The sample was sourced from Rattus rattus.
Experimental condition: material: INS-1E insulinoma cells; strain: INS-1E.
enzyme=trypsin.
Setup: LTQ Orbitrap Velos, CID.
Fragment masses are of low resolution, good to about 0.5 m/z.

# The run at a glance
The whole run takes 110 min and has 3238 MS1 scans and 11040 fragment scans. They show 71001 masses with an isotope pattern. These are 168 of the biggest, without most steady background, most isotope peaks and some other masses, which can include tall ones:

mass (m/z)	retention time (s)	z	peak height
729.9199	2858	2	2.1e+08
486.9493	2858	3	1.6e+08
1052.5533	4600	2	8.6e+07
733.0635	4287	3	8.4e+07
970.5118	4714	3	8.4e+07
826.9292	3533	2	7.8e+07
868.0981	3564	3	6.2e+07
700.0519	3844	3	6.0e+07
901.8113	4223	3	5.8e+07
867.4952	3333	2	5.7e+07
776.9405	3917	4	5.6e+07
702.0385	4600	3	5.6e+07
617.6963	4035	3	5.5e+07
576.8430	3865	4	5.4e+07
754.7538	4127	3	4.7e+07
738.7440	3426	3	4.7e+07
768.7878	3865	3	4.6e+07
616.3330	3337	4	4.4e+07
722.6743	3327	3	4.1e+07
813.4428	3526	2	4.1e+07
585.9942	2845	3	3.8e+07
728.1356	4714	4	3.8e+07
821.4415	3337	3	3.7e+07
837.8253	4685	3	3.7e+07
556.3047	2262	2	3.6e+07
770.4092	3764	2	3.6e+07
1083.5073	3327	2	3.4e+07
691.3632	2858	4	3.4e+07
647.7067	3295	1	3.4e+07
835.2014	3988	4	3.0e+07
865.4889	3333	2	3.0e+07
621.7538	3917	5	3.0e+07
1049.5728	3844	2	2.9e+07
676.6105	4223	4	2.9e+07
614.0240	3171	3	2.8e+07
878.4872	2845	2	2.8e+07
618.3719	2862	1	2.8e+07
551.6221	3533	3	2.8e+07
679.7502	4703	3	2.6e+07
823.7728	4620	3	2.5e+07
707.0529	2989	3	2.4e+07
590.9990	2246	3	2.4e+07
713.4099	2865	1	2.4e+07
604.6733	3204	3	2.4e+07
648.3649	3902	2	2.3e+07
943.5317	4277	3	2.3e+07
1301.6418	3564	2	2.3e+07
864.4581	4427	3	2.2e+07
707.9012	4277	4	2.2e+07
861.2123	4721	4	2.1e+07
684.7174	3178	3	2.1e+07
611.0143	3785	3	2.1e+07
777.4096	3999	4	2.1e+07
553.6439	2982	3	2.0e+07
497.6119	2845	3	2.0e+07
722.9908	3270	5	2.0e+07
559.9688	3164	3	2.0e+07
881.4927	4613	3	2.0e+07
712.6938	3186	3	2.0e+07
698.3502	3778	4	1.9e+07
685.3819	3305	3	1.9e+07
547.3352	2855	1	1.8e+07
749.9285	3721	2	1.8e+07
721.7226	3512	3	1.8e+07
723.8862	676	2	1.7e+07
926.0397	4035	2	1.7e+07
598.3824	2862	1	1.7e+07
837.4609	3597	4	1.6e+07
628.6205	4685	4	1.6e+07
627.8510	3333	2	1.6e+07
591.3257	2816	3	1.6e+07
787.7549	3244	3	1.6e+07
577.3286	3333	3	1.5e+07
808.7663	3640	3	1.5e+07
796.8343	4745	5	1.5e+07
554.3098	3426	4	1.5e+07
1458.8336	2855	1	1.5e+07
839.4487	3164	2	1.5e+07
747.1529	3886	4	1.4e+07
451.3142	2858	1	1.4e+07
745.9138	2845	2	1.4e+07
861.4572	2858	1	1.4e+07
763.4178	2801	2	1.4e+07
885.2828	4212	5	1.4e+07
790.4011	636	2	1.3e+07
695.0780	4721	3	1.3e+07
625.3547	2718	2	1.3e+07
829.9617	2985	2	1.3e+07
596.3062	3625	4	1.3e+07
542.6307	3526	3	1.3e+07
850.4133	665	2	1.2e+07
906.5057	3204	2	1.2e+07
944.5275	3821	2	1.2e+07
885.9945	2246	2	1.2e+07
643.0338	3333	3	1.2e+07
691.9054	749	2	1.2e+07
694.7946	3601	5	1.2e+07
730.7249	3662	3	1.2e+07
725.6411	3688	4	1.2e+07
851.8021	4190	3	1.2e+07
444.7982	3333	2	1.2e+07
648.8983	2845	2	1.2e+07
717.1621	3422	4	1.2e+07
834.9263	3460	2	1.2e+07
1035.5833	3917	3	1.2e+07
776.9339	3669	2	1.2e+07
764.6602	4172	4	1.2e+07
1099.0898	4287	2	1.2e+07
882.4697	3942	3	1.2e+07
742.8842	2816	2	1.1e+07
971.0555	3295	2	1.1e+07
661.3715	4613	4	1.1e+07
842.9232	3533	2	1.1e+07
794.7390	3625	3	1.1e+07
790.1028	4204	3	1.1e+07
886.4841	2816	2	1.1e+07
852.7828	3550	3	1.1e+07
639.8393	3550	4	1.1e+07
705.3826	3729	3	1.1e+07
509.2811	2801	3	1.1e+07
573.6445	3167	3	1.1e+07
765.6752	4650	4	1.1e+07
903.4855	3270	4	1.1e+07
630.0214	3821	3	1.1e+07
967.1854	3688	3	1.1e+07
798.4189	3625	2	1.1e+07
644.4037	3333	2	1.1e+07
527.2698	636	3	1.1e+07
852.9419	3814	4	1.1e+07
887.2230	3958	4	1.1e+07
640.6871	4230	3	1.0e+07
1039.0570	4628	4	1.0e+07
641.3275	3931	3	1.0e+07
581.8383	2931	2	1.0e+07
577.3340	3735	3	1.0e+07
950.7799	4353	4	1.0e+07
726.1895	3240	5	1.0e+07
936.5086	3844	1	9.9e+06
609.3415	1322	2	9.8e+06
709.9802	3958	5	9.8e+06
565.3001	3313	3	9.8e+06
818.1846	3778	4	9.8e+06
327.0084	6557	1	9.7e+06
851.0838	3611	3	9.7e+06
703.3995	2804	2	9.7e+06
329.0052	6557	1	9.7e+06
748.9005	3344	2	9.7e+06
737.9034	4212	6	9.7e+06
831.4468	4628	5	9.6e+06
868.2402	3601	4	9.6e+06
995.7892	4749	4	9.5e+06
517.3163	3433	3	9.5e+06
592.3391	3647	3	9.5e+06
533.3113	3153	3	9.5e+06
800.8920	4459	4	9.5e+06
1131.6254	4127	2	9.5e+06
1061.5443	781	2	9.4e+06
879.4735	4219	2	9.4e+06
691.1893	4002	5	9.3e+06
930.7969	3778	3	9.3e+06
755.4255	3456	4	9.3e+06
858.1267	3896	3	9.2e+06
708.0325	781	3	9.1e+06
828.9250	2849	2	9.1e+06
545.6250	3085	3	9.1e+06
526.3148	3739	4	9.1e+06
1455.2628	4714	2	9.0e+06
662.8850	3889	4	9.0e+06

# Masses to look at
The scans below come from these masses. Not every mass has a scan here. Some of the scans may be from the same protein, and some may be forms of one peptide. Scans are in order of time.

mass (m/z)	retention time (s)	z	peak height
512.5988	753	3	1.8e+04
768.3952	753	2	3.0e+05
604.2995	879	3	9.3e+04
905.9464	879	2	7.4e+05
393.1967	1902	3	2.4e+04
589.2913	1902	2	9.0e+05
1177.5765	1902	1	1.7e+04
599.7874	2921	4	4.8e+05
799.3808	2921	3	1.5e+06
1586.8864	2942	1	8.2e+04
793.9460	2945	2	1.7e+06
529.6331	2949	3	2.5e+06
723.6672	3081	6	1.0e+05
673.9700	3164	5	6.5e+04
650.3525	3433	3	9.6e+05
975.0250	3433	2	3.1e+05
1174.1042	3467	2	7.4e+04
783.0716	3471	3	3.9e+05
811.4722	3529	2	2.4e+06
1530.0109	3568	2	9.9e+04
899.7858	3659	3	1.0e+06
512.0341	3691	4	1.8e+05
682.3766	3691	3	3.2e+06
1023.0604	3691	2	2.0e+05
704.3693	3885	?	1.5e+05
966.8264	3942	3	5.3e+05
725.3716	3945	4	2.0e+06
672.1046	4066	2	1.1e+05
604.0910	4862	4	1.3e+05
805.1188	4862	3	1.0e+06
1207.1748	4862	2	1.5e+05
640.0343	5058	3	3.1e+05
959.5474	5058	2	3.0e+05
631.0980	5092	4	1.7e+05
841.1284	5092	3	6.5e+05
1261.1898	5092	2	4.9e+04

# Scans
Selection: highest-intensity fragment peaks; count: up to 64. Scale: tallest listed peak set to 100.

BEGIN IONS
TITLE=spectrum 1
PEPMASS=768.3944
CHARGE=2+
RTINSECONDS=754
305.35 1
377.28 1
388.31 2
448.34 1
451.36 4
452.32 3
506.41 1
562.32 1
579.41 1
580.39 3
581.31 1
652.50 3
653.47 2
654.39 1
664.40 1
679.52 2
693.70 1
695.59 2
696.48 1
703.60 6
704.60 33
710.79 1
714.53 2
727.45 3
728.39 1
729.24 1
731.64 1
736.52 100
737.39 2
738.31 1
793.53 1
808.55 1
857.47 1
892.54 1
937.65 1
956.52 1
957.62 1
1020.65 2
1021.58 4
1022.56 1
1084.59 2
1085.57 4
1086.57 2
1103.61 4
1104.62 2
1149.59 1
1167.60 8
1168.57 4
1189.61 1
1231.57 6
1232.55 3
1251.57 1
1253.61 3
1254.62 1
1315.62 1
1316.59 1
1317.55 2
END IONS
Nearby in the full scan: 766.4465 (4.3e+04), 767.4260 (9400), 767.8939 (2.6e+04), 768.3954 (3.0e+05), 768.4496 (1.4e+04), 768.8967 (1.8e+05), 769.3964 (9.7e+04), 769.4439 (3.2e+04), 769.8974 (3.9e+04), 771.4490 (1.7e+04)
Marked peaks: 451.36 -> y1; 452.32 -> b1; 580.39 -> y2; 679.52 -> y3; 1085.57 -> b6; 1086.57 -> b6 13C
Best candidate: [iTRAQ8plex]-M[Oxidation]M[Oxidation]EEVEK[iTRAQ8plex] [90%]
From: DnaJ homolog subfamily C member 2 (Dnajc2, Q7TQ20, Rattus norvegicus)

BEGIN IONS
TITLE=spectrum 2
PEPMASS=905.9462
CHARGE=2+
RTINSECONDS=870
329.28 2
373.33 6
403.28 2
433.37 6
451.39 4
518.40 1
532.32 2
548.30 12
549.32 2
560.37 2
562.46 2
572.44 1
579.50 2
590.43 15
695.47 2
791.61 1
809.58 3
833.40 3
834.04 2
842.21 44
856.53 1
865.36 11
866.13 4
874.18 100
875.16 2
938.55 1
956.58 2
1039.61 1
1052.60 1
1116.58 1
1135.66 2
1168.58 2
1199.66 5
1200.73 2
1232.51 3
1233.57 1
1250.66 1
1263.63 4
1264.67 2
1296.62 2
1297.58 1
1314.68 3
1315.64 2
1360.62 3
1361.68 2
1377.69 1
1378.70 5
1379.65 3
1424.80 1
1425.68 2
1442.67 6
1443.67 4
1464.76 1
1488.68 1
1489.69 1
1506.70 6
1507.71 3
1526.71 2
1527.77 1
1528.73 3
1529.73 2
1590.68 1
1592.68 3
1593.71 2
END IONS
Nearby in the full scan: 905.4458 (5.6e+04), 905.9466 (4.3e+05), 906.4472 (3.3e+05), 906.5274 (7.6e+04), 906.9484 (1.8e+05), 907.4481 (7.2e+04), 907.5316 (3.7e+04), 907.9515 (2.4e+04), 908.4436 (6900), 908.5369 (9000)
Marked peaks: 451.39 -> y1; 548.30 -> b2; 549.32 -> b2 13C; 562.46 -> y2-NH3; 695.47 -> b3; 809.58 -> b4; 1232.51 -> b7; 1233.57 -> b7 13C; 1263.63 -> y7; 1264.67 -> y7 13C; 1378.70 -> y8; 1379.65 -> y8 13C
Best candidate: [iTRAQ8plex]-QDFNM[Oxidation]M[Oxidation]EQK[iTRAQ8plex] [90%]
From: Alpha-adducin (Add1, Q63028, Rattus norvegicus)

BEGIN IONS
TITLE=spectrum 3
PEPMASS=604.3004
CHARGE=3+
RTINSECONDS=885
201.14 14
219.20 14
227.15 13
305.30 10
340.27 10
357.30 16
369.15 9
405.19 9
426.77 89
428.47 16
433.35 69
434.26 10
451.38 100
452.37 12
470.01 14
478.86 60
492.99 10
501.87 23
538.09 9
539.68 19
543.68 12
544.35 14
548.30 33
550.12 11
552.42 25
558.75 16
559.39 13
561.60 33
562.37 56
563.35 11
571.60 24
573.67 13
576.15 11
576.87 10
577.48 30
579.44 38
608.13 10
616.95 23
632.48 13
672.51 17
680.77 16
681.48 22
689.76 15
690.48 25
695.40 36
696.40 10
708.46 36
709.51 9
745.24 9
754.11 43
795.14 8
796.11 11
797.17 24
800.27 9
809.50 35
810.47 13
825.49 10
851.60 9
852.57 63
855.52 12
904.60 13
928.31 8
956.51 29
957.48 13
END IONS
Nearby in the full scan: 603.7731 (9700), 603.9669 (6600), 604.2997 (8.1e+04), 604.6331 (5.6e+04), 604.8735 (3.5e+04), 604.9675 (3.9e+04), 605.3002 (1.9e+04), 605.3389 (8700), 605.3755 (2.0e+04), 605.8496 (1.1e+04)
Same neutral mass as scan 2, at another charge and at about the same time. Recurring here: scan 2's b2, b3, b4 and y1.
Marked peaks: 428.47 -> y4²⁺; 433.35 -> b1; 434.26 -> b1 13C; 451.38 -> y1; 452.37 -> y1 13C; 478.86 -> b5²⁺; 501.87 -> y5²⁺; 548.30 -> b2; 552.42 -> b6²⁺; 558.75 -> y6²⁺; 562.37 -> y2-NH3; 563.35 -> y2-NH3 13C; 579.44 -> y2; 616.95 -> b7²⁺; 632.48 -> y7²⁺; 680.77 -> b8²⁺ or y8-H2O²⁺; 695.40 -> b3; 696.40 -> b3 13C; 708.46 -> y3; 709.51 -> y3 13C; 809.50 -> b4; 810.47 -> b4 13C; 855.52 -> y4; 956.51 -> b5; 957.48 -> b5 13C
Best candidate: [iTRAQ8plex]-QDFNM[Oxidation]M[Oxidation]EQK[iTRAQ8plex] [99%]
From: Alpha-adducin (Add1, Q63028, Rattus norvegicus)

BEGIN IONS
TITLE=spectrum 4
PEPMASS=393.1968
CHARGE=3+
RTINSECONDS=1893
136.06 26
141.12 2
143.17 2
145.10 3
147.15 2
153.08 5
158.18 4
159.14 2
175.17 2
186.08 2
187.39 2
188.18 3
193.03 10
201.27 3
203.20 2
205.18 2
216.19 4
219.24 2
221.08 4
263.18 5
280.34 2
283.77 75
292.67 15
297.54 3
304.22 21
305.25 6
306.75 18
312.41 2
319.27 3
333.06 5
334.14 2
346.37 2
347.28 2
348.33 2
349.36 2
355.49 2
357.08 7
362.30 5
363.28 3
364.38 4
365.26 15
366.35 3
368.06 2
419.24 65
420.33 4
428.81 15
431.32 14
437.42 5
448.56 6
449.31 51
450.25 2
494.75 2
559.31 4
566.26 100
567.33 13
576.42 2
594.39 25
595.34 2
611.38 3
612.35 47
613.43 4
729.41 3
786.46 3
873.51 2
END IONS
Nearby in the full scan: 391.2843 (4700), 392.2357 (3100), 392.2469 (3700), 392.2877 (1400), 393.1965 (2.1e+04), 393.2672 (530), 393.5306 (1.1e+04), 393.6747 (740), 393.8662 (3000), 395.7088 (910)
Marked peaks: 136.06 -> Y immonium; 158.18 -> y1-NH3; 175.17 -> y1; 283.77 -> y4²⁺; 304.22 -> y2; 306.75 -> b3²⁺; 364.38 -> a1; 365.26 -> y5²⁺; 419.24 -> y3; 420.33 -> y3 13C; 428.81 -> b5-H2O²⁺; 431.32 -> b2-H2O; 449.31 -> b2; 450.25 -> b2 13C; 566.26 -> y4; 567.33 -> y4 13C; 594.39 -> b3-H2O; 595.34 -> b3-H2O 13C; 612.35 -> b3; 613.43 -> b3 13C; 729.41 -> y5; 786.46 -> y6
Best candidate: [iTRAQ8plex]-SGYFDER [99%]
From: Creatine kinase U-type, mitochondrial (Ckmt1, P25809, Rattus norvegicus)

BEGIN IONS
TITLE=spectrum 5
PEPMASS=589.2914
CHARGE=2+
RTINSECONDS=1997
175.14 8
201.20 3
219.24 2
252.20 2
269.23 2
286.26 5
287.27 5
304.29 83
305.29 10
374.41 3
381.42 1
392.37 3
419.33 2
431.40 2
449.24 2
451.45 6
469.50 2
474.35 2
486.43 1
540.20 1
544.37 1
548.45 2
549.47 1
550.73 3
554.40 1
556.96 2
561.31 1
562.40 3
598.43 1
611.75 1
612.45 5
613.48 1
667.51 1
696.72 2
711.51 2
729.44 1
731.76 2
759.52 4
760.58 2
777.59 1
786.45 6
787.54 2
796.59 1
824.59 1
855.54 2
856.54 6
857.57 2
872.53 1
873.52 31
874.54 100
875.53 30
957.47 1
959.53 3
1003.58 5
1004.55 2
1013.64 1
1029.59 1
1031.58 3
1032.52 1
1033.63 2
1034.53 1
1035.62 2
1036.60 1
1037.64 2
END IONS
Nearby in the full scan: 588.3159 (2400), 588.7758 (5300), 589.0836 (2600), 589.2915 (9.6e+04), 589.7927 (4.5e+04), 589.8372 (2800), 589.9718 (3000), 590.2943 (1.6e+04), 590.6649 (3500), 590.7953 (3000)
Same neutral mass as scan 4, in a different charge state, but 2 min later. The peaks in common include that scan's b2, b3, y1, y2 and y6.
Marked peaks: 175.14 -> y1; 286.26 -> y2-H2O; 287.27 -> y2-NH3; 304.29 -> y2; 392.37 -> b1; 449.24 -> b2; 612.45 -> b3; 613.48 -> b3 13C; 759.52 -> b4; 760.58 -> b4 13C; 786.45 -> y6; 787.54 -> y6 13C; 856.54 -> b5-H2O; 857.57 -> b5-H2O 13C; 874.54 -> b5; 875.53 -> b5 13C; 1003.58 -> b6; 1004.55 -> b6 13C
Best candidate: [iTRAQ8plex]-SGYFDER [98%]
From: Creatine kinase U-type, mitochondrial (Ckmt1, P25809, Rattus norvegicus)

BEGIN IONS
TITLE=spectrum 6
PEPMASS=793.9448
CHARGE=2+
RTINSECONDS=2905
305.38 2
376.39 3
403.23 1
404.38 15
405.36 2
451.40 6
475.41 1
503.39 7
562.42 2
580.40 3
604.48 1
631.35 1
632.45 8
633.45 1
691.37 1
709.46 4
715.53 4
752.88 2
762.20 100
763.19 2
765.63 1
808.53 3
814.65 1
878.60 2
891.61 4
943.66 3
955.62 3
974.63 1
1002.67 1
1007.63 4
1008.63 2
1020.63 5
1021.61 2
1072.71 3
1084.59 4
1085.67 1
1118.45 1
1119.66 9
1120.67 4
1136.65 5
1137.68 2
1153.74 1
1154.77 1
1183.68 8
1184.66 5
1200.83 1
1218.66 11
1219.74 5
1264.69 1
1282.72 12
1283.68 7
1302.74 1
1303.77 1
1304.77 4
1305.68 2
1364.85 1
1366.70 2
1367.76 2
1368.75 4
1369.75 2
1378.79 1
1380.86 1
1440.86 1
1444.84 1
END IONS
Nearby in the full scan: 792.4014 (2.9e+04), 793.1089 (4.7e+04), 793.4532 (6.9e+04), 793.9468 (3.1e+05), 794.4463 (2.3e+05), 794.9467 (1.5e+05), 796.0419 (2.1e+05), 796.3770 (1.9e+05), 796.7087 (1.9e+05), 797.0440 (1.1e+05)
Marked peaks: 376.39 -> a1; 404.38 -> b1; 405.36 -> b1 13C; 451.40 -> y1; 503.39 -> b2; 580.40 -> y2; 632.45 -> b3; 633.45 -> b3 13C; 709.46 -> y3; 808.53 -> y4; 878.60 -> b5; 955.62 -> y5; 1007.63 -> b6; 1008.63 -> b6 13C; 1084.59 -> y6; 1085.67 -> y6 13C; 1119.66 -> b7-NH3; 1120.67 -> b7-NH3 13C; 1136.65 -> b7; 1137.68 -> b7 13C; 1183.68 -> y7; 1184.66 -> y7 13C
Best candidate: [iTRAQ8plex]-VVEM[Oxidation]VEEK[iTRAQ8plex] [99%]
From: La ribonucleoprotein 1, translational regulator (Larp1, A0A8I6GJC3, Rattus norvegicus)

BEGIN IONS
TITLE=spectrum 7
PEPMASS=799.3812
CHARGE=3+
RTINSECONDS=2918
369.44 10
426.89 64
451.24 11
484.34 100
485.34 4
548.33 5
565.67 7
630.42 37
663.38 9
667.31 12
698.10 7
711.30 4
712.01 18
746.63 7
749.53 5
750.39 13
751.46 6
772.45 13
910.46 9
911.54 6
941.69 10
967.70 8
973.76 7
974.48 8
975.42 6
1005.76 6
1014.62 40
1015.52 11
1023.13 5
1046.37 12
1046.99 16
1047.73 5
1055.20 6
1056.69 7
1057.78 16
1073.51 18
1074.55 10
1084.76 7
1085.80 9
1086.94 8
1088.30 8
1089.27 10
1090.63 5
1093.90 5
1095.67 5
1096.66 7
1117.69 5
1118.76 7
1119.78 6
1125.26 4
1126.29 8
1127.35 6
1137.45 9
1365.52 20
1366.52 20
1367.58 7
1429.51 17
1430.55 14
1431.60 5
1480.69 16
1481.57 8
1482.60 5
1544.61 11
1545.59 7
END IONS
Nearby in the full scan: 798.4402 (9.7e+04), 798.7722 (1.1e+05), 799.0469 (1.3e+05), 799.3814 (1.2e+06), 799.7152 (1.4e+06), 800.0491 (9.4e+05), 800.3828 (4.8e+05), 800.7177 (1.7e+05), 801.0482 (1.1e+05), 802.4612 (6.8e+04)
Marked peaks: 369.44 -> b1²⁺; 426.89 -> b2²⁺; 451.24 -> y3; 484.34 -> b3²⁺; 630.42 -> b5²⁺; 667.31 -> y5; 712.01 -> b6²⁺; 967.70 -> b3; 973.76 -> b10²⁺; 974.48 -> y7; 975.42 -> y7 13C; 1046.37 -> b11-H2O²⁺ or b11-NH3²⁺; 1055.20 -> b11²⁺; 1137.45 -> y8; 1429.51 -> y10; 1430.55 -> y10 13C; 1544.61 -> y11; 1545.59 -> y11 13C
Best candidate: [iTRAQ8plex]-K[iTRAQ8plex]DDYEYC[Carbamidomethyl]M[Oxidation]SEYLR [99%]
From: Geranylgeranyl transferase type-2 subunit beta (Rabggtb, Q08603, Rattus norvegicus)

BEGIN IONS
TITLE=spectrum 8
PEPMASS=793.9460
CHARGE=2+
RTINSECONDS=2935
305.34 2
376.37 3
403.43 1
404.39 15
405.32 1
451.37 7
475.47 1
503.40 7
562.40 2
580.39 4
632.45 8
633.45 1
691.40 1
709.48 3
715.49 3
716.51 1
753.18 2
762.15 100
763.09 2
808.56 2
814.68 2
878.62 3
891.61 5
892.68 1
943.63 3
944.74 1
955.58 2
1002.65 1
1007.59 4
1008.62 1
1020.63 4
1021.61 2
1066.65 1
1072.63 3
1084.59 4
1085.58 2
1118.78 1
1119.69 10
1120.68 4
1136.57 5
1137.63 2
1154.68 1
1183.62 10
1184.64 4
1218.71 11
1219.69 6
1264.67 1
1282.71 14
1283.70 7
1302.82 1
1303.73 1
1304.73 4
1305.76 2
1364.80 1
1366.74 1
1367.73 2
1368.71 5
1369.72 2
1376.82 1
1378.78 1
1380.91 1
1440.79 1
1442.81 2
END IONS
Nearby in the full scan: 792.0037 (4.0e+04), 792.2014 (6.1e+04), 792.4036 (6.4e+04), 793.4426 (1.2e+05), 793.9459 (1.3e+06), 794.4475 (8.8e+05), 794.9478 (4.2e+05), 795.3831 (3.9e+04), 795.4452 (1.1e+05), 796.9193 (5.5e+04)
The same precursor as scan 6. Recurring here: that scan's b7, y1, y2, y3, y4, y5, y6 and y7.
Marked peaks: 376.37 -> a1; 404.39 -> b1; 405.32 -> b1 13C; 451.37 -> y1; 503.40 -> b2; 580.39 -> y2; 632.45 -> b3; 633.45 -> b3 13C; 709.48 -> y3; 808.56 -> y4; 878.62 -> b5; 955.58 -> y5; 1007.59 -> b6; 1008.62 -> b6 13C; 1084.59 -> y6; 1085.58 -> y6 13C; 1119.69 -> b7-NH3; 1120.68 -> b7-NH3 13C; 1136.57 -> b7; 1137.63 -> b7 13C; 1183.62 -> y7; 1184.64 -> y7 13C
Best candidate: [iTRAQ8plex]-VVEM[Oxidation]VEEK[iTRAQ8plex] [99%]
From: La ribonucleoprotein 1, translational regulator (Larp1, A0A8I6GJC3, Rattus norvegicus)

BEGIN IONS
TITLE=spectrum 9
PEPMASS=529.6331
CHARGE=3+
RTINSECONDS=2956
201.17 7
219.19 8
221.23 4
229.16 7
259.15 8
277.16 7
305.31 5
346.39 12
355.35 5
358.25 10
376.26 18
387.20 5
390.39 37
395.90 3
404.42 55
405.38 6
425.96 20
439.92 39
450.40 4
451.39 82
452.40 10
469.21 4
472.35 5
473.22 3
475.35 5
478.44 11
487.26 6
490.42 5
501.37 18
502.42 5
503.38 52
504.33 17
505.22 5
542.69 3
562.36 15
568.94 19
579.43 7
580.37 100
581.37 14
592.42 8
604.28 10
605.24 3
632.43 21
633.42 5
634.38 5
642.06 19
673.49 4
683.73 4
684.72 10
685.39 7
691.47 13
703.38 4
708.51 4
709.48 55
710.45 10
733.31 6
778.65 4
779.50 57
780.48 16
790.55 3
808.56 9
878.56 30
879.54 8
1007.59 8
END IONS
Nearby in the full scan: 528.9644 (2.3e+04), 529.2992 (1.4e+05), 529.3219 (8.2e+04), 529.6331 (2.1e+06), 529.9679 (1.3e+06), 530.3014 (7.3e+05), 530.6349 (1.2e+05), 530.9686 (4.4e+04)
The same neutral mass as scan 8, in a different charge state and at about the same time. The peaks in common include that scan's b2, b3, b5, b6, y1, y2, y3 and y4.
Marked peaks: 355.35 -> y3²⁺; 376.26 -> a1; 390.39 -> b4²⁺; 404.42 -> b1; 405.38 -> b1 13C; 439.92 -> b5²⁺; 451.39 -> y1; 452.40 -> y1 13C; 475.35 -> a2; 478.44 -> y5²⁺; 503.38 -> b2; 562.36 -> y2-H2O; 568.94 -> b7²⁺; 580.37 -> y2; 581.37 -> y2 13C; 592.42 -> y7²⁺; 632.43 -> b3; 633.42 -> b3 13C; 691.47 -> y3-H2O; 709.48 -> y3; 710.45 -> y3 13C; 779.50 -> b4; 780.48 -> b4 13C; 790.55 -> y4-H2O; 808.56 -> y4; 878.56 -> b5; 879.54 -> b5 13C; 1007.59 -> b6
Best candidate: [iTRAQ8plex]-VVEM[Oxidation]VEEK[iTRAQ8plex] [99%]
From: La ribonucleoprotein 1, translational regulator (Larp1, A0A8I6GJC3, Rattus norvegicus)

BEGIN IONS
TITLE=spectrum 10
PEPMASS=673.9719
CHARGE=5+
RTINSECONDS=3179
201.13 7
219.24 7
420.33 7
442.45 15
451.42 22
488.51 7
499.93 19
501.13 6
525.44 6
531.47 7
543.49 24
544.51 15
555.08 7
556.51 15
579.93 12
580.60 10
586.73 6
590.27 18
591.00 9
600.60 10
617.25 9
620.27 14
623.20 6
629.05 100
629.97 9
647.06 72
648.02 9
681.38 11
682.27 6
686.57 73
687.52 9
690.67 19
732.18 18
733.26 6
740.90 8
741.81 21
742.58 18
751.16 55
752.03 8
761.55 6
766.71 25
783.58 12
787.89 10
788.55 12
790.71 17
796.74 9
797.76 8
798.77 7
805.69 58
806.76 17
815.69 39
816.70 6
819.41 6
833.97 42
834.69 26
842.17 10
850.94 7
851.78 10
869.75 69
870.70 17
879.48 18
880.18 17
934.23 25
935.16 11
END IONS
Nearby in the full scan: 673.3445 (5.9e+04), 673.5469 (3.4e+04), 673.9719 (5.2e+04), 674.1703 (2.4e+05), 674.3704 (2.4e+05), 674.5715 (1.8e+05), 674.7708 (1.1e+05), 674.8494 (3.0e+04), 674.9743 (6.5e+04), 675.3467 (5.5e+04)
Marked peaks: 442.45 -> y2²⁺; 451.42 -> y1; 499.93 -> y3²⁺; 543.49 -> y4²⁺; 555.08 -> b4²⁺; 590.27 -> b5²⁺; 600.60 -> y5²⁺; 629.05 -> y6²⁺; 647.06 -> b6²⁺; 690.67 -> b7²⁺; 740.90 -> b8²⁺; 796.74 -> y17³⁺ or b9-H2O²⁺; 805.69 -> b9²⁺; 833.97 -> b10²⁺; 869.75 -> b11²⁺; 934.23 -> b12²⁺
Best candidate: [iTRAQ8plex]-K[iTRAQ8plex]LEEALSTEGAEENGNSDK[iTRAQ8plex]K[iTRAQ8plex] [99%]
From: Protein phosphatase 1G (Ppm1g, F1LNI5, Rattus norvegicus)

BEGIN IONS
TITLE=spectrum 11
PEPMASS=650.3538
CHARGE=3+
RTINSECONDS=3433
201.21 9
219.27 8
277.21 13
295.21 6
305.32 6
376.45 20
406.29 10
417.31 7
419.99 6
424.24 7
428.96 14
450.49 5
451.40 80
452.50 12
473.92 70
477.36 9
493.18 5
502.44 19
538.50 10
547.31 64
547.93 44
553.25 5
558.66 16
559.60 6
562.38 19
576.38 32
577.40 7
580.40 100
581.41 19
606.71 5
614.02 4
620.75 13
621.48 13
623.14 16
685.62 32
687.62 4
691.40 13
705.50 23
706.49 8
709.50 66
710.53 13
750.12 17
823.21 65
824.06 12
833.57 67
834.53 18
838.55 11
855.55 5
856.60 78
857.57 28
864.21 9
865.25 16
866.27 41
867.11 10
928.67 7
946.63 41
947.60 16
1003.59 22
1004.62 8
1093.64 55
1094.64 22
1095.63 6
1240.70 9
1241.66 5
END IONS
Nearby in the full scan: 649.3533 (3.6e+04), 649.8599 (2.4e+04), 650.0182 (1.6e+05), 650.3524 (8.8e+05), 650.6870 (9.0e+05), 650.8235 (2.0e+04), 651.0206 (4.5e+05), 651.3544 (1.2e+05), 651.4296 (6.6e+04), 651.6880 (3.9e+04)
Marked peaks: 376.45 -> b1; 417.31 -> b5²⁺; 428.96 -> y4²⁺; 451.40 -> y1; 452.50 -> y1 13C; 473.92 -> b6²⁺; 477.36 -> b2; 502.44 -> y5²⁺; 538.50 -> b7-H2O²⁺; 547.31 -> b7²⁺; 562.38 -> y2-H2O; 576.38 -> b3; 577.40 -> b3 13C; 580.40 -> y2; 581.41 -> y2 13C; 614.02 -> y7-H2O²⁺; 620.75 -> b8²⁺; 623.14 -> y7²⁺; 685.62 -> b9²⁺; 691.40 -> y3-H2O; 705.50 -> b4; 706.49 -> b4 13C; 709.50 -> y3; 710.53 -> y3 13C; 750.12 -> b10²⁺; 833.57 -> b5; 834.53 -> b5 13C; 838.55 -> y4-H2O; 856.60 -> y4; 857.57 -> y4 13C; 928.67 -> b6-H2O; 946.63 -> b6; 947.60 -> b6 13C; 1003.59 -> y5; 1004.62 -> y5 13C; 1093.64 -> b7; 1094.64 -> b7 13C; 1240.70 -> b8; 1241.66 -> b8 13C
Best candidate: [iTRAQ8plex]-ATVEQLM[Oxidation]FEEK[iTRAQ8plex] [99%]
From: Rab GTPase-binding effector protein 1 (Rabep1, O35550, Rattus norvegicus)

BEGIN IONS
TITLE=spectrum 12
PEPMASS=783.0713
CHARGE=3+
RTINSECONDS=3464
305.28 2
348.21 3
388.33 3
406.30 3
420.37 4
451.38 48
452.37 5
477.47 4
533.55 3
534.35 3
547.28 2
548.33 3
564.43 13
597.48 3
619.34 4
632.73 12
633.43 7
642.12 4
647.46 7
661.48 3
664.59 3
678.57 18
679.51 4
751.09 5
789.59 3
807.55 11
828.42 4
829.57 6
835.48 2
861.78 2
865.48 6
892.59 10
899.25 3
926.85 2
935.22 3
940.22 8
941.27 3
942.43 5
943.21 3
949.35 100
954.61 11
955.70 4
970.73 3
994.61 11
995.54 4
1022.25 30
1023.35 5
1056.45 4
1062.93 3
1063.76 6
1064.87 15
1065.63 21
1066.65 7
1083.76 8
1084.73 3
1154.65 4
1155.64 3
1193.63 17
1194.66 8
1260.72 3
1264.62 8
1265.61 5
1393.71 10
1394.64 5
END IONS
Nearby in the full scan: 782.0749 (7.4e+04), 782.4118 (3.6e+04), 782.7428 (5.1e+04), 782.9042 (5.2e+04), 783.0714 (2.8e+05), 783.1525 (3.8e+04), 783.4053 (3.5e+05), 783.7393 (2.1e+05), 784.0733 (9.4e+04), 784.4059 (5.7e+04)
Marked peaks: 406.30 -> b1; 451.38 -> y1; 452.37 -> y1 13C; 534.35 -> b2; 564.43 -> y2; 597.48 -> b7²⁺; 632.73 -> b8²⁺ or y8-H2O²⁺; 642.12 -> y8²⁺; 647.46 -> b3; 661.48 -> y3-NH3; 678.57 -> y3; 679.51 -> y3 13C; 789.59 -> y4-H2O; 807.55 -> y4; 835.48 -> b11²⁺; 865.48 -> b4; 892.59 -> b12²⁺; 949.35 -> b13²⁺; 954.61 -> y5; 955.70 -> y5 13C; 994.61 -> b5; 995.54 -> b5 13C; 1065.63 -> b6; 1083.76 -> y6; 1084.73 -> y6 13C; 1154.65 -> y7; 1155.64 -> y7 13C; 1193.63 -> b7; 1194.66 -> b7 13C; 1264.62 -> b8; 1265.61 -> b8 13C; 1393.71 -> b9; 1394.64 -> b9 13C
Best candidate: [iTRAQ8plex]-TQLW[Dioxidation]EAQAEM[Oxidation]ENIK[iTRAQ8plex] [90%]
From: Rab GTPase-binding effector protein 1 (Rabep1, O35550, Rattus norvegicus)

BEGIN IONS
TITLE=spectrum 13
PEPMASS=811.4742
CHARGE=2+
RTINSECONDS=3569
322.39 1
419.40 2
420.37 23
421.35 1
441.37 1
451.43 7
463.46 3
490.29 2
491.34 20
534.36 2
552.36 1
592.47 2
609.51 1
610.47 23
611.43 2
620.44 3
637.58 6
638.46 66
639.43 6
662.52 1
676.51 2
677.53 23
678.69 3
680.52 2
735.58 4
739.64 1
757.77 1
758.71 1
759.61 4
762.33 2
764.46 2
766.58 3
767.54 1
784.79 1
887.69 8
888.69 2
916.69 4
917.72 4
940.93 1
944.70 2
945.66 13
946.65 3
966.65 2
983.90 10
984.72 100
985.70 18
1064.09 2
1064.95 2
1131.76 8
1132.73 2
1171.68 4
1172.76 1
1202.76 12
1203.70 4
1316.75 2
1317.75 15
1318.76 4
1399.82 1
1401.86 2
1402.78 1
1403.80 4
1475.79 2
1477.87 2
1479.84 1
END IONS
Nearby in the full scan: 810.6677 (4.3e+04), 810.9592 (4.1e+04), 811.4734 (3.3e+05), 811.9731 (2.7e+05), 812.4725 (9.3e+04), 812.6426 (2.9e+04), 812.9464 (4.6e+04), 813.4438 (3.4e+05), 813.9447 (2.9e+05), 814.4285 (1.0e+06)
Marked peaks: 420.37 -> b1; 421.35 -> b1 13C; 451.43 -> y1; 463.46 -> a2; 491.34 -> b2; 610.47 -> a3; 620.44 -> b3-H2O; 638.46 -> b3; 639.43 -> b3 13C; 677.53 -> y3; 678.69 -> y3 13C; 735.58 -> b4; 887.69 -> y5; 888.69 -> y5 13C; 945.66 -> b6; 946.65 -> b6 13C; 966.65 -> y6-H2O; 984.72 -> y6; 985.70 -> y6 13C; 1131.76 -> y7; 1132.73 -> y7 13C; 1171.68 -> b8; 1172.76 -> b8 13C; 1202.76 -> y8; 1203.70 -> y8 13C
Best candidate: [iTRAQ8plex]-DAFPPLPEK[iTRAQ8plex] [99%]
From: Vigilin (Hdlbp, Q9Z1A6, Rattus norvegicus)

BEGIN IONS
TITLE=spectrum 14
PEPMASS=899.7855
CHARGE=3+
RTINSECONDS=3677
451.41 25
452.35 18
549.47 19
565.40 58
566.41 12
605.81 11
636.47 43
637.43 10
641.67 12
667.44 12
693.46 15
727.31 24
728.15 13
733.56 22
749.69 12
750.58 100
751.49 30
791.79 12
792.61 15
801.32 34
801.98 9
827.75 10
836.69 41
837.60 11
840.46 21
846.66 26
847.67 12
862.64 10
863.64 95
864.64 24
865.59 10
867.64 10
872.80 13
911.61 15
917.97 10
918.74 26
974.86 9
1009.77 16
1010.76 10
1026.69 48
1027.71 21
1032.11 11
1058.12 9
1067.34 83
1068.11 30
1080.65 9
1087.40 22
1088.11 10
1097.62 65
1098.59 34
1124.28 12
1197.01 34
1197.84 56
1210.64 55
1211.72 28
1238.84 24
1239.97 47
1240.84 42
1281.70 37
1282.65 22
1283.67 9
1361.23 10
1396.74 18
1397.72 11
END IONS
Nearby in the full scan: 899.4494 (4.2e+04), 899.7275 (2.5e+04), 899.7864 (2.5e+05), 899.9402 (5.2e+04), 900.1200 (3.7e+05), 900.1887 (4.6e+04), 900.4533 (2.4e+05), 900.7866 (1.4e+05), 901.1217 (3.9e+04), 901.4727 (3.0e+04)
Marked peaks: 451.41 -> y1; 565.40 -> y2; 566.41 -> y2 13C; 636.47 -> y3; 637.43 -> y3 13C; 641.67 -> b9²⁺; 750.58 -> y4; 751.49 -> y4 13C; 801.32 -> y12²⁺ or b12²⁺; 836.69 -> b13²⁺; 840.46 -> b4; 863.64 -> y5; 864.64 -> y5 13C; 911.61 -> b5; 917.97 -> b14²⁺; 974.86 -> b15²⁺; 1026.69 -> y6; 1027.71 -> y6 13C; 1058.12 -> b17-H2O²⁺; 1067.34 -> b17²⁺; 1080.65 -> y7-NH3 or b7-NH3; 1097.62 -> b7 or y7; 1124.28 -> b18²⁺; 1210.64 -> b8; 1211.72 -> b8 13C; 1281.70 -> b9; 1282.65 -> b9 13C; 1396.74 -> b10; 1397.72 -> b10 13C
Best candidate: [iTRAQ8plex]-MIQM[Dioxidation]AGEIADGM[Oxidation]AYLNANK[iTRAQ8plex] [55%] or [iTRAQ8plex]-M[Dioxidation]IQMAGEIADGM[Oxidation]AYLNANK[iTRAQ8plex] [35%]
From: Insulin-like growth factor 1 receptor (Igf1r, P24062, Rattus norvegicus)

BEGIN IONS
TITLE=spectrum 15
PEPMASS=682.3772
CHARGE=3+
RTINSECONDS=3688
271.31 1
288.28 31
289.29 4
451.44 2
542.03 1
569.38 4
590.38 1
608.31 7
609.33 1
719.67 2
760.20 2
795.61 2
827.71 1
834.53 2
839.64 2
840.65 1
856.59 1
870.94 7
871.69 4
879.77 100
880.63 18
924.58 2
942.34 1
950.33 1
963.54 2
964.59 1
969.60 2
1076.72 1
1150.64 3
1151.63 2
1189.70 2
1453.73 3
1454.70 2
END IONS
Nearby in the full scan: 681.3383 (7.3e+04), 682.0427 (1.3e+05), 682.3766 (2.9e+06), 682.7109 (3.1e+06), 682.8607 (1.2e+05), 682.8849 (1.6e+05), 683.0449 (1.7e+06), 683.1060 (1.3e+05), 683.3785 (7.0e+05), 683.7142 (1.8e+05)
Marked peaks: 288.28 -> y2; 451.44 -> a2; 608.31 -> b3; 609.33 -> b3 13C; 719.67 -> y12²⁺; 834.53 -> b5; 839.64 -> y7-NH3; 840.65 -> y7-NH3 13C; 856.59 -> y7; 879.77 -> b13²⁺; 963.54 -> b6; 964.59 -> b6 13C; 969.60 -> y8; 1189.70 -> b8
Best candidate: [iTRAQ8plex]-SSEPEEIIPSRLDIR [99%]
From: Tyrosine--tRNA ligase, cytoplasmic (Yars1, Q4KM49, Rattus norvegicus)

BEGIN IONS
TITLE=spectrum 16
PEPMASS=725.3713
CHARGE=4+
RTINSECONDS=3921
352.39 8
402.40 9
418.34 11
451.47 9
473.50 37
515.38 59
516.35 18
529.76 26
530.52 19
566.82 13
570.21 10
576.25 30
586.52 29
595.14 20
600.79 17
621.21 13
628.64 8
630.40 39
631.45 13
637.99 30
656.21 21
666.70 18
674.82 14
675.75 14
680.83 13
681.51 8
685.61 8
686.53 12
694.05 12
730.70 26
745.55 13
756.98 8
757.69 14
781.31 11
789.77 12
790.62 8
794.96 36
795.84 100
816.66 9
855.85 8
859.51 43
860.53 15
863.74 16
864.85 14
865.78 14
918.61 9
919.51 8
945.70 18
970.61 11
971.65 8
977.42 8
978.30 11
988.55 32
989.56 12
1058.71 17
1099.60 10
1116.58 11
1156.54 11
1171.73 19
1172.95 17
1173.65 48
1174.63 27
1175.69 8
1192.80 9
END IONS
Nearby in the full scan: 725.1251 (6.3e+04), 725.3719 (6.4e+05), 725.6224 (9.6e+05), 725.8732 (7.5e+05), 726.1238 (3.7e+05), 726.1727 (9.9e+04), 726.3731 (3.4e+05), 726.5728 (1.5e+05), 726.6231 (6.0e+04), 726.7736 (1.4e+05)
Marked peaks: 352.39 -> b3²⁺; 402.40 -> y3; 418.34 -> b1; 473.50 -> b5²⁺; 515.38 -> y4; 516.35 -> y4 13C; 586.52 -> b7²⁺; 630.40 -> y5; 631.45 -> y5 13C; 656.21 -> y11²⁺; 730.70 -> b9²⁺; 745.55 -> y6; 794.96 -> b10²⁺; 795.84 -> b17³⁺; 816.66 -> b4; 859.51 -> y7; 860.53 -> y7 13C; 863.74 -> b11²⁺; 945.70 -> b5; 988.55 -> y8; 989.56 -> y8 13C; 1058.71 -> b6; 1099.60 -> y9-NH3; 1116.58 -> y9; 1171.73 -> b7; 1173.65 -> y10; 1174.63 -> y10 13C; 1192.80 -> b17²⁺
Best candidate: [iTRAQ8plex]-LREIELLC[Carbamidomethyl]QEHGQENDDLVQR [99%]
From: Microtubule-associated protein RP/EB family member 2 (Mapre2, Q3B8Q0, Rattus norvegicus)

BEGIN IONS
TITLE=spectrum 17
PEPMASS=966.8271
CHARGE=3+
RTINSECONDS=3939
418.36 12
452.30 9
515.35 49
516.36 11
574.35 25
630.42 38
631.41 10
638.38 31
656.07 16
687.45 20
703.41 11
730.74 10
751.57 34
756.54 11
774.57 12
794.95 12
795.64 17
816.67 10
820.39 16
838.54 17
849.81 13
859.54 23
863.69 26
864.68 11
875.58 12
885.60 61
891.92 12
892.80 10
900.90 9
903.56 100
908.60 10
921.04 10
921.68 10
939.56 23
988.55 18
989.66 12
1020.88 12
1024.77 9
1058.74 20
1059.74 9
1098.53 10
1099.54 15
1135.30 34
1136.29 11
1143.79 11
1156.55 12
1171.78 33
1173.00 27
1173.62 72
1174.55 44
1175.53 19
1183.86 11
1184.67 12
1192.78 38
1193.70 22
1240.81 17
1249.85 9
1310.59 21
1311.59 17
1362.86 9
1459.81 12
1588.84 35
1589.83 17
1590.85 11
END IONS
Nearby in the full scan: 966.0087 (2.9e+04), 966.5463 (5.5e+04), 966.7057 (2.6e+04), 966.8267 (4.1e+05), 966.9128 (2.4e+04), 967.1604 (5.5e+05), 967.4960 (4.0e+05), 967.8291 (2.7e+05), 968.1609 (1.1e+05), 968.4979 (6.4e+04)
The same neutral mass as scan 16, in a different charge state and at about the same time. Recurring here: that scan's b11²⁺, b17²⁺, y4, y5, y7, y8, y10 and y11²⁺.
Marked peaks: 418.36 -> b1; 515.35 -> y4; 516.36 -> y4 13C; 574.35 -> b2; 630.42 -> y5; 631.41 -> y5 13C; 656.07 -> y11²⁺; 703.41 -> b3; 730.74 -> b9²⁺; 794.95 -> b10²⁺; 816.67 -> b4; 859.54 -> y7; 863.69 -> b11²⁺; 891.92 -> b12²⁺; 921.04 -> y15²⁺; 988.55 -> y8; 989.66 -> y8 13C; 1020.88 -> b14²⁺; 1058.74 -> b6; 1059.74 -> b6 13C; 1098.53 -> y18²⁺ or y9-H2O; 1099.54 -> y9-NH3; 1135.30 -> b16²⁺; 1143.79 -> a7; 1156.55 -> y10-NH3; 1171.78 -> b7; 1173.62 -> y10; 1174.55 -> y10 13C; 1183.86 -> b17-H2O²⁺; 1192.78 -> b17²⁺; 1310.59 -> y11; 1311.59 -> y11 13C; 1362.86 -> b20²⁺; 1459.81 -> b9; 1588.84 -> b10; 1589.83 -> b10 13C
Best candidate: [iTRAQ8plex]-LREIELLC[Carbamidomethyl]QEHGQENDDLVQR [99%]
From: Microtubule-associated protein RP/EB family member 2 (Mapre2, Q3B8Q0, Rattus norvegicus)

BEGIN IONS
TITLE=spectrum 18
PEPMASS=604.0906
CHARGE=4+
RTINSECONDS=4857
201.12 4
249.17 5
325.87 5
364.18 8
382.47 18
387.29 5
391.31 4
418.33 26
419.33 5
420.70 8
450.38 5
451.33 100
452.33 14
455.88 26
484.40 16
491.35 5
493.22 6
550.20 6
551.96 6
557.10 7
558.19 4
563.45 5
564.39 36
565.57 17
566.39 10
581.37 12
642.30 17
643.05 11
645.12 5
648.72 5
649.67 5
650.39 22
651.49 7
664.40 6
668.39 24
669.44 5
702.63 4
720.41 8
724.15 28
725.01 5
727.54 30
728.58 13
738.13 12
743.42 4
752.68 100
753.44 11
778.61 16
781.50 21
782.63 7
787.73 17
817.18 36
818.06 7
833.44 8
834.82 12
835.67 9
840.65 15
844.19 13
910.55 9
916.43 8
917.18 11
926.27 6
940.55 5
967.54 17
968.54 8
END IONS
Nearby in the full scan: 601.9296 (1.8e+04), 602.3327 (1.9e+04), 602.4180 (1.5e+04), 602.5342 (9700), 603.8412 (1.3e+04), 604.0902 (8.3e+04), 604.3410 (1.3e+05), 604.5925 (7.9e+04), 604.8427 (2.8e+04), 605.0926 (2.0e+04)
Marked peaks: 418.33 -> b1; 419.33 -> b1 13C; 451.33 -> y1; 452.33 -> y1 13C; 455.88 -> b5²⁺; 484.40 -> b6²⁺; 564.39 -> y2; 565.57 -> y2 13C; 581.37 -> b2; 642.30 -> y9²⁺; 650.39 -> b3-H2O; 651.49 -> b3-H2O 13C; 668.39 -> b3; 669.44 -> b3 13C; 724.15 -> y10²⁺; 727.54 -> y3; 728.58 -> y3 13C; 738.13 -> b11²⁺; 752.68 -> y11²⁺; 778.61 -> b12-H2O²⁺; 781.50 -> b4; 782.63 -> b4 13C; 787.73 -> b12²⁺; 817.18 -> y12²⁺; 840.65 -> y4; 844.19 -> b13²⁺; 910.55 -> b5; 917.18 -> y14²⁺; 967.54 -> b6; 968.54 -> b6 13C
Best candidate: [iTRAQ8plex]-LYSLEGYGTDAVIYIK[iTRAQ8plex] [99%]
From: [Pyruvate dehydrogenase (acetyl-transferring)] kinase isozyme 1, mitochondrial (Pdk1, Q63065, Rattus norvegicus)

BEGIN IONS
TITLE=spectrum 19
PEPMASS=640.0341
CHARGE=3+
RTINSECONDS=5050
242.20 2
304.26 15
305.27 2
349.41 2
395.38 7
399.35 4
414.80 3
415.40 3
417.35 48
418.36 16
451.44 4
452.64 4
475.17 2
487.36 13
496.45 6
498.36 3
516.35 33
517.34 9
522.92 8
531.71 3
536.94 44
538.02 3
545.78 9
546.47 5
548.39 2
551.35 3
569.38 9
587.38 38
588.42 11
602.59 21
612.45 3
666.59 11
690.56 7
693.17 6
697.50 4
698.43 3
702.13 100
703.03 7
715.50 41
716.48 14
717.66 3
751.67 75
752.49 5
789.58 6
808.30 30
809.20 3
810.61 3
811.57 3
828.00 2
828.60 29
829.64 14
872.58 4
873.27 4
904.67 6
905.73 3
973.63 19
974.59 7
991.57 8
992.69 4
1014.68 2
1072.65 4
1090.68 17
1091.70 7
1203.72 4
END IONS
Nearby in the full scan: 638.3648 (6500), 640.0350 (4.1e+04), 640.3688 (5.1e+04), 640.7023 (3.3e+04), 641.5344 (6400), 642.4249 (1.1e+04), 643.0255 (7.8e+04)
Marked peaks: 304.26 -> y2; 399.35 -> y3-H2O; 414.80 -> y7²⁺; 417.35 -> y3; 487.36 -> b7-H2O²⁺; 496.45 -> b7²⁺; 498.36 -> y4-H2O; 516.35 -> y4; 517.34 -> y4 13C; 536.94 -> b8-H2O²⁺; 545.78 -> b8²⁺; 548.39 -> a3; 569.38 -> y5-H2O; 587.38 -> y5; 588.42 -> y5 13C; 602.59 -> b9²⁺; 666.59 -> b10²⁺; 690.56 -> b4; 697.50 -> y6-H2O; 702.13 -> b11²⁺; 715.50 -> y6; 716.48 -> y6 13C; 751.67 -> b12²⁺; 789.58 -> b5; 808.30 -> b13²⁺; 828.60 -> y7; 829.64 -> y7 13C; 872.58 -> b14²⁺; 904.67 -> b6; 905.73 -> b6 13C; 973.63 -> b7-H2O; 991.57 -> b7; 992.69 -> b7 13C; 1014.68 -> y9; 1072.65 -> b8-H2O; 1090.68 -> b8; 1091.70 -> b8 13C; 1203.72 -> b9
Best candidate: [iTRAQ8plex]-LGTNVDSVLQAVIER [99%]
From: Similar to expressed sequence AA407526 isoform a (Predicted) (Guf1, A6JD91, Rattus norvegicus)

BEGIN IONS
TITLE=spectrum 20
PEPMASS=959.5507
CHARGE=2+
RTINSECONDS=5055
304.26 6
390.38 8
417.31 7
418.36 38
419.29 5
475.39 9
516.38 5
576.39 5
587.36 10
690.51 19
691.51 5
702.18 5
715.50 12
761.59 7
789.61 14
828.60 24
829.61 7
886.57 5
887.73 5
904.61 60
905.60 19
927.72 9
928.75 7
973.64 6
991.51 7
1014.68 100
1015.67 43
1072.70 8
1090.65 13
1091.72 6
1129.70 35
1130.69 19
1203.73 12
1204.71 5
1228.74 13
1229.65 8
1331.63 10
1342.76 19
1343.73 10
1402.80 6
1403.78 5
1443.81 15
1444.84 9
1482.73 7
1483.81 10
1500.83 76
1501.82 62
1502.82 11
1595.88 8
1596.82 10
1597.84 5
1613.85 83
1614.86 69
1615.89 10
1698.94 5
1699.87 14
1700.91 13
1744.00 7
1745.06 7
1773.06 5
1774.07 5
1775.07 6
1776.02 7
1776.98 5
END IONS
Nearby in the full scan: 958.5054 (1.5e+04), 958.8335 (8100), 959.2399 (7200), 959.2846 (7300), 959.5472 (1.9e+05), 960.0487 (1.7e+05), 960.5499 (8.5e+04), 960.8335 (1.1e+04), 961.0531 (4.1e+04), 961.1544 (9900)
Same neutral mass as scan 19, in a different charge state and at about the same time. Recurring here: scan 19's b9, y2, y3, y4, y5, y6, y7 and y9.
Marked peaks: 304.26 -> y2; 390.38 -> a1; 417.31 -> y3; 418.36 -> b1; 419.29 -> b1 13C; 475.39 -> b2; 516.38 -> y4; 576.39 -> b3; 587.36 -> y5; 690.51 -> b4; 691.51 -> b4 13C; 715.50 -> y6; 761.59 -> a5; 789.61 -> b5; 828.60 -> y7; 829.61 -> y7 13C; 886.57 -> b6-H2O; 904.61 -> b6; 905.60 -> b6 13C; 927.72 -> y8; 973.64 -> b7-H2O; 991.51 -> b7; 1014.68 -> y9; 1015.67 -> y9 13C; 1072.70 -> b8-H2O; 1090.65 -> b8; 1091.72 -> b8 13C; 1129.70 -> y10; 1130.69 -> y10 13C; 1203.73 -> b9; 1204.71 -> b9 13C; 1228.74 -> y11; 1229.65 -> y11 13C; 1342.76 -> y12; 1343.73 -> y12 13C; 1402.80 -> b11; 1403.78 -> b11 13C; 1443.81 -> y13; 1444.84 -> y13 13C; 1482.73 -> y14-H2O; 1483.81 -> y14-NH3 or b12-H2O; 1500.83 -> y14; 1744.00 -> b14; 1745.06 -> b14 13C
Best candidate: [iTRAQ8plex]-LGTNVDSVLQAVIER [99%]
From: Similar to expressed sequence AA407526 isoform a (Predicted) (Guf1, A6JD91, Rattus norvegicus)

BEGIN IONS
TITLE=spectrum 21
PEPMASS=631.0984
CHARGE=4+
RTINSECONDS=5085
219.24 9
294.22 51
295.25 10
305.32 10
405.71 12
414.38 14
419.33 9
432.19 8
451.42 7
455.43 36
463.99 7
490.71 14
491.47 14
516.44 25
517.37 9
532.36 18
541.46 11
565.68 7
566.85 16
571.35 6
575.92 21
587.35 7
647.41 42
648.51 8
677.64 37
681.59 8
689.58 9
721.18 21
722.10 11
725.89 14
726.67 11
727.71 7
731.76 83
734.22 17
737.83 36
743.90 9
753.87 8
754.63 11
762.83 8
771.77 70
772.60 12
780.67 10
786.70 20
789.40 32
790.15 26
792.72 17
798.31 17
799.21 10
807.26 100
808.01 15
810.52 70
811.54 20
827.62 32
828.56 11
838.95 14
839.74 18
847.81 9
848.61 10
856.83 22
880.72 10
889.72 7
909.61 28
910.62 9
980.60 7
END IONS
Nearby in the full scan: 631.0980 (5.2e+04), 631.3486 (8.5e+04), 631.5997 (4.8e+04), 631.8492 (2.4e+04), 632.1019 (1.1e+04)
Marked peaks: 294.22 -> y2; 414.38 -> y4²⁺; 419.33 -> b1; 455.43 -> b5²⁺; 463.99 -> y5²⁺; 532.36 -> b2; 575.92 -> b8-H2O²⁺; 647.41 -> b3; 648.51 -> b3 13C; 677.64 -> y9²⁺; 689.58 -> b10-H2O²⁺; 721.18 -> y10²⁺; 771.77 -> y11²⁺; 789.40 -> b12-H2O²⁺; 807.26 -> y12²⁺; 810.52 -> b4; 811.54 -> b4 13C; 827.62 -> y4; 828.56 -> y4 13C; 856.83 -> y13²⁺; 889.72 -> b14-H2O²⁺; 909.61 -> b5; 910.62 -> b5 13C
Best candidate: [iTRAQ8plex]-NLDYVATSINEAVTK[iTRAQ8plex]FQ [99%]
From: Aspartate aminotransferase, cytoplasmic (Got1, P13221, Rattus norvegicus)

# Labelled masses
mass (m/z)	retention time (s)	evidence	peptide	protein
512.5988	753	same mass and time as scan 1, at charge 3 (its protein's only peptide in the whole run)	[iTRAQ8plex]-M[Oxidation]M[Oxidation]EEVEK[iTRAQ8plex]	Dnajc2 (rests on one peptide)
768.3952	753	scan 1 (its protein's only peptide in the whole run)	[iTRAQ8plex]-M[Oxidation]M[Oxidation]EEVEK[iTRAQ8plex]	Dnajc2 (rests on one peptide)
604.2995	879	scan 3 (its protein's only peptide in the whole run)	[iTRAQ8plex]-QDFNM[Oxidation]M[Oxidation]EQK[iTRAQ8plex]	Add1 (rests on one peptide)
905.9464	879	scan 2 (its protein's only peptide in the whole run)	[iTRAQ8plex]-QDFNM[Oxidation]M[Oxidation]EQK[iTRAQ8plex]	Add1 (rests on one peptide)
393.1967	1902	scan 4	[iTRAQ8plex]-SGYFDER	Ckmt1
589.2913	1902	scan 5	[iTRAQ8plex]-SGYFDER	Ckmt1
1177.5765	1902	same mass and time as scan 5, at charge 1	[iTRAQ8plex]-SGYFDER	Ckmt1
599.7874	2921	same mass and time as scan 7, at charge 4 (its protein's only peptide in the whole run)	[iTRAQ8plex]-K[iTRAQ8plex]DDYEYC[Carbamidomethyl]M[Oxidation]SEYLR	Rabggtb (rests on one peptide)
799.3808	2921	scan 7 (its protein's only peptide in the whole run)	[iTRAQ8plex]-K[iTRAQ8plex]DDYEYC[Carbamidomethyl]M[Oxidation]SEYLR	Rabggtb (rests on one peptide)
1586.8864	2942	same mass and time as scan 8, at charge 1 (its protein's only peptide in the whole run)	[iTRAQ8plex]-VVEM[Oxidation]VEEK[iTRAQ8plex]	Larp1 (rests on one peptide)
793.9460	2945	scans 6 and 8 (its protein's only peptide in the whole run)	[iTRAQ8plex]-VVEM[Oxidation]VEEK[iTRAQ8plex]	Larp1 (rests on one peptide)
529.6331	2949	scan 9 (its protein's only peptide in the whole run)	[iTRAQ8plex]-VVEM[Oxidation]VEEK[iTRAQ8plex]	Larp1 (rests on one peptide)
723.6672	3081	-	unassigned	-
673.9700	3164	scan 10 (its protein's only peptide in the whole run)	[iTRAQ8plex]-K[iTRAQ8plex]LEEALSTEGAEENGNSDK[iTRAQ8plex]K[iTRAQ8plex]	Ppm1g (rests on one peptide)
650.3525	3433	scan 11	[iTRAQ8plex]-ATVEQLM[Oxidation]FEEK[iTRAQ8plex]	Rabep1
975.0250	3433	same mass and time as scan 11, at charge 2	[iTRAQ8plex]-ATVEQLM[Oxidation]FEEK[iTRAQ8plex]	Rabep1
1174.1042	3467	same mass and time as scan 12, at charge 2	[iTRAQ8plex]-TQLW[Dioxidation]EAQAEM[Oxidation]ENIK[iTRAQ8plex]	Rabep1
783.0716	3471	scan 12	[iTRAQ8plex]-TQLW[Dioxidation]EAQAEM[Oxidation]ENIK[iTRAQ8plex]	Rabep1
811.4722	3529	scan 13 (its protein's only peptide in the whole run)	[iTRAQ8plex]-DAFPPLPEK[iTRAQ8plex]	Hdlbp (rests on one peptide)
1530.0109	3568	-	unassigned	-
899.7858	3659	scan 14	[iTRAQ8plex]-MIQM[Dioxidation]AGEIADGM[Oxidation]AYLNANK[iTRAQ8plex] (site uncertain)	Igf1r
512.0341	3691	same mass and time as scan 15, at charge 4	[iTRAQ8plex]-SSEPEEIIPSRLDIR	Yars1
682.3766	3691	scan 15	[iTRAQ8plex]-SSEPEEIIPSRLDIR	Yars1
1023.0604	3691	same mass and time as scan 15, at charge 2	[iTRAQ8plex]-SSEPEEIIPSRLDIR	Yars1
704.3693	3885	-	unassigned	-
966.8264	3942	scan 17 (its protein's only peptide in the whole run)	[iTRAQ8plex]-LREIELLC[Carbamidomethyl]QEHGQENDDLVQR	Mapre2 (rests on one peptide)
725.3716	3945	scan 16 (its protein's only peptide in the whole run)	[iTRAQ8plex]-LREIELLC[Carbamidomethyl]QEHGQENDDLVQR	Mapre2 (rests on one peptide)
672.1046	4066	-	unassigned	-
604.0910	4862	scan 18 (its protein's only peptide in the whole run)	[iTRAQ8plex]-LYSLEGYGTDAVIYIK[iTRAQ8plex]	Pdk1 (rests on one peptide)
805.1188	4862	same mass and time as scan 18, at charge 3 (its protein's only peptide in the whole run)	[iTRAQ8plex]-LYSLEGYGTDAVIYIK[iTRAQ8plex]	Pdk1 (rests on one peptide)
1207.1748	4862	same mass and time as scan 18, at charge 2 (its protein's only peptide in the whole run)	[iTRAQ8plex]-LYSLEGYGTDAVIYIK[iTRAQ8plex]	Pdk1 (rests on one peptide)
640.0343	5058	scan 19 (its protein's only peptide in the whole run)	[iTRAQ8plex]-LGTNVDSVLQAVIER	Guf1 (rests on one peptide)
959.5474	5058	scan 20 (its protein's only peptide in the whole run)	[iTRAQ8plex]-LGTNVDSVLQAVIER	Guf1 (rests on one peptide)
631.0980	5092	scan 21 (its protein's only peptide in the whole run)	[iTRAQ8plex]-NLDYVATSINEAVTK[iTRAQ8plex]FQ	Got1 (rests on one peptide)
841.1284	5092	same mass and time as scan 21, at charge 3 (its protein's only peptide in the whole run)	[iTRAQ8plex]-NLDYVATSINEAVTK[iTRAQ8plex]FQ	Got1 (rests on one peptide)
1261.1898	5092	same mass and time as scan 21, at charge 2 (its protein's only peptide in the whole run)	[iTRAQ8plex]-NLDYVATSINEAVTK[iTRAQ8plex]FQ	Got1 (rests on one peptide)

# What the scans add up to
- Scans 11 and 12: 2 peptides of Rab GTPase-binding effector protein 1 (Rabep1, O35550, Rattus norvegicus). These scans cover residues 76-89 and 791-801 of its 862 residues.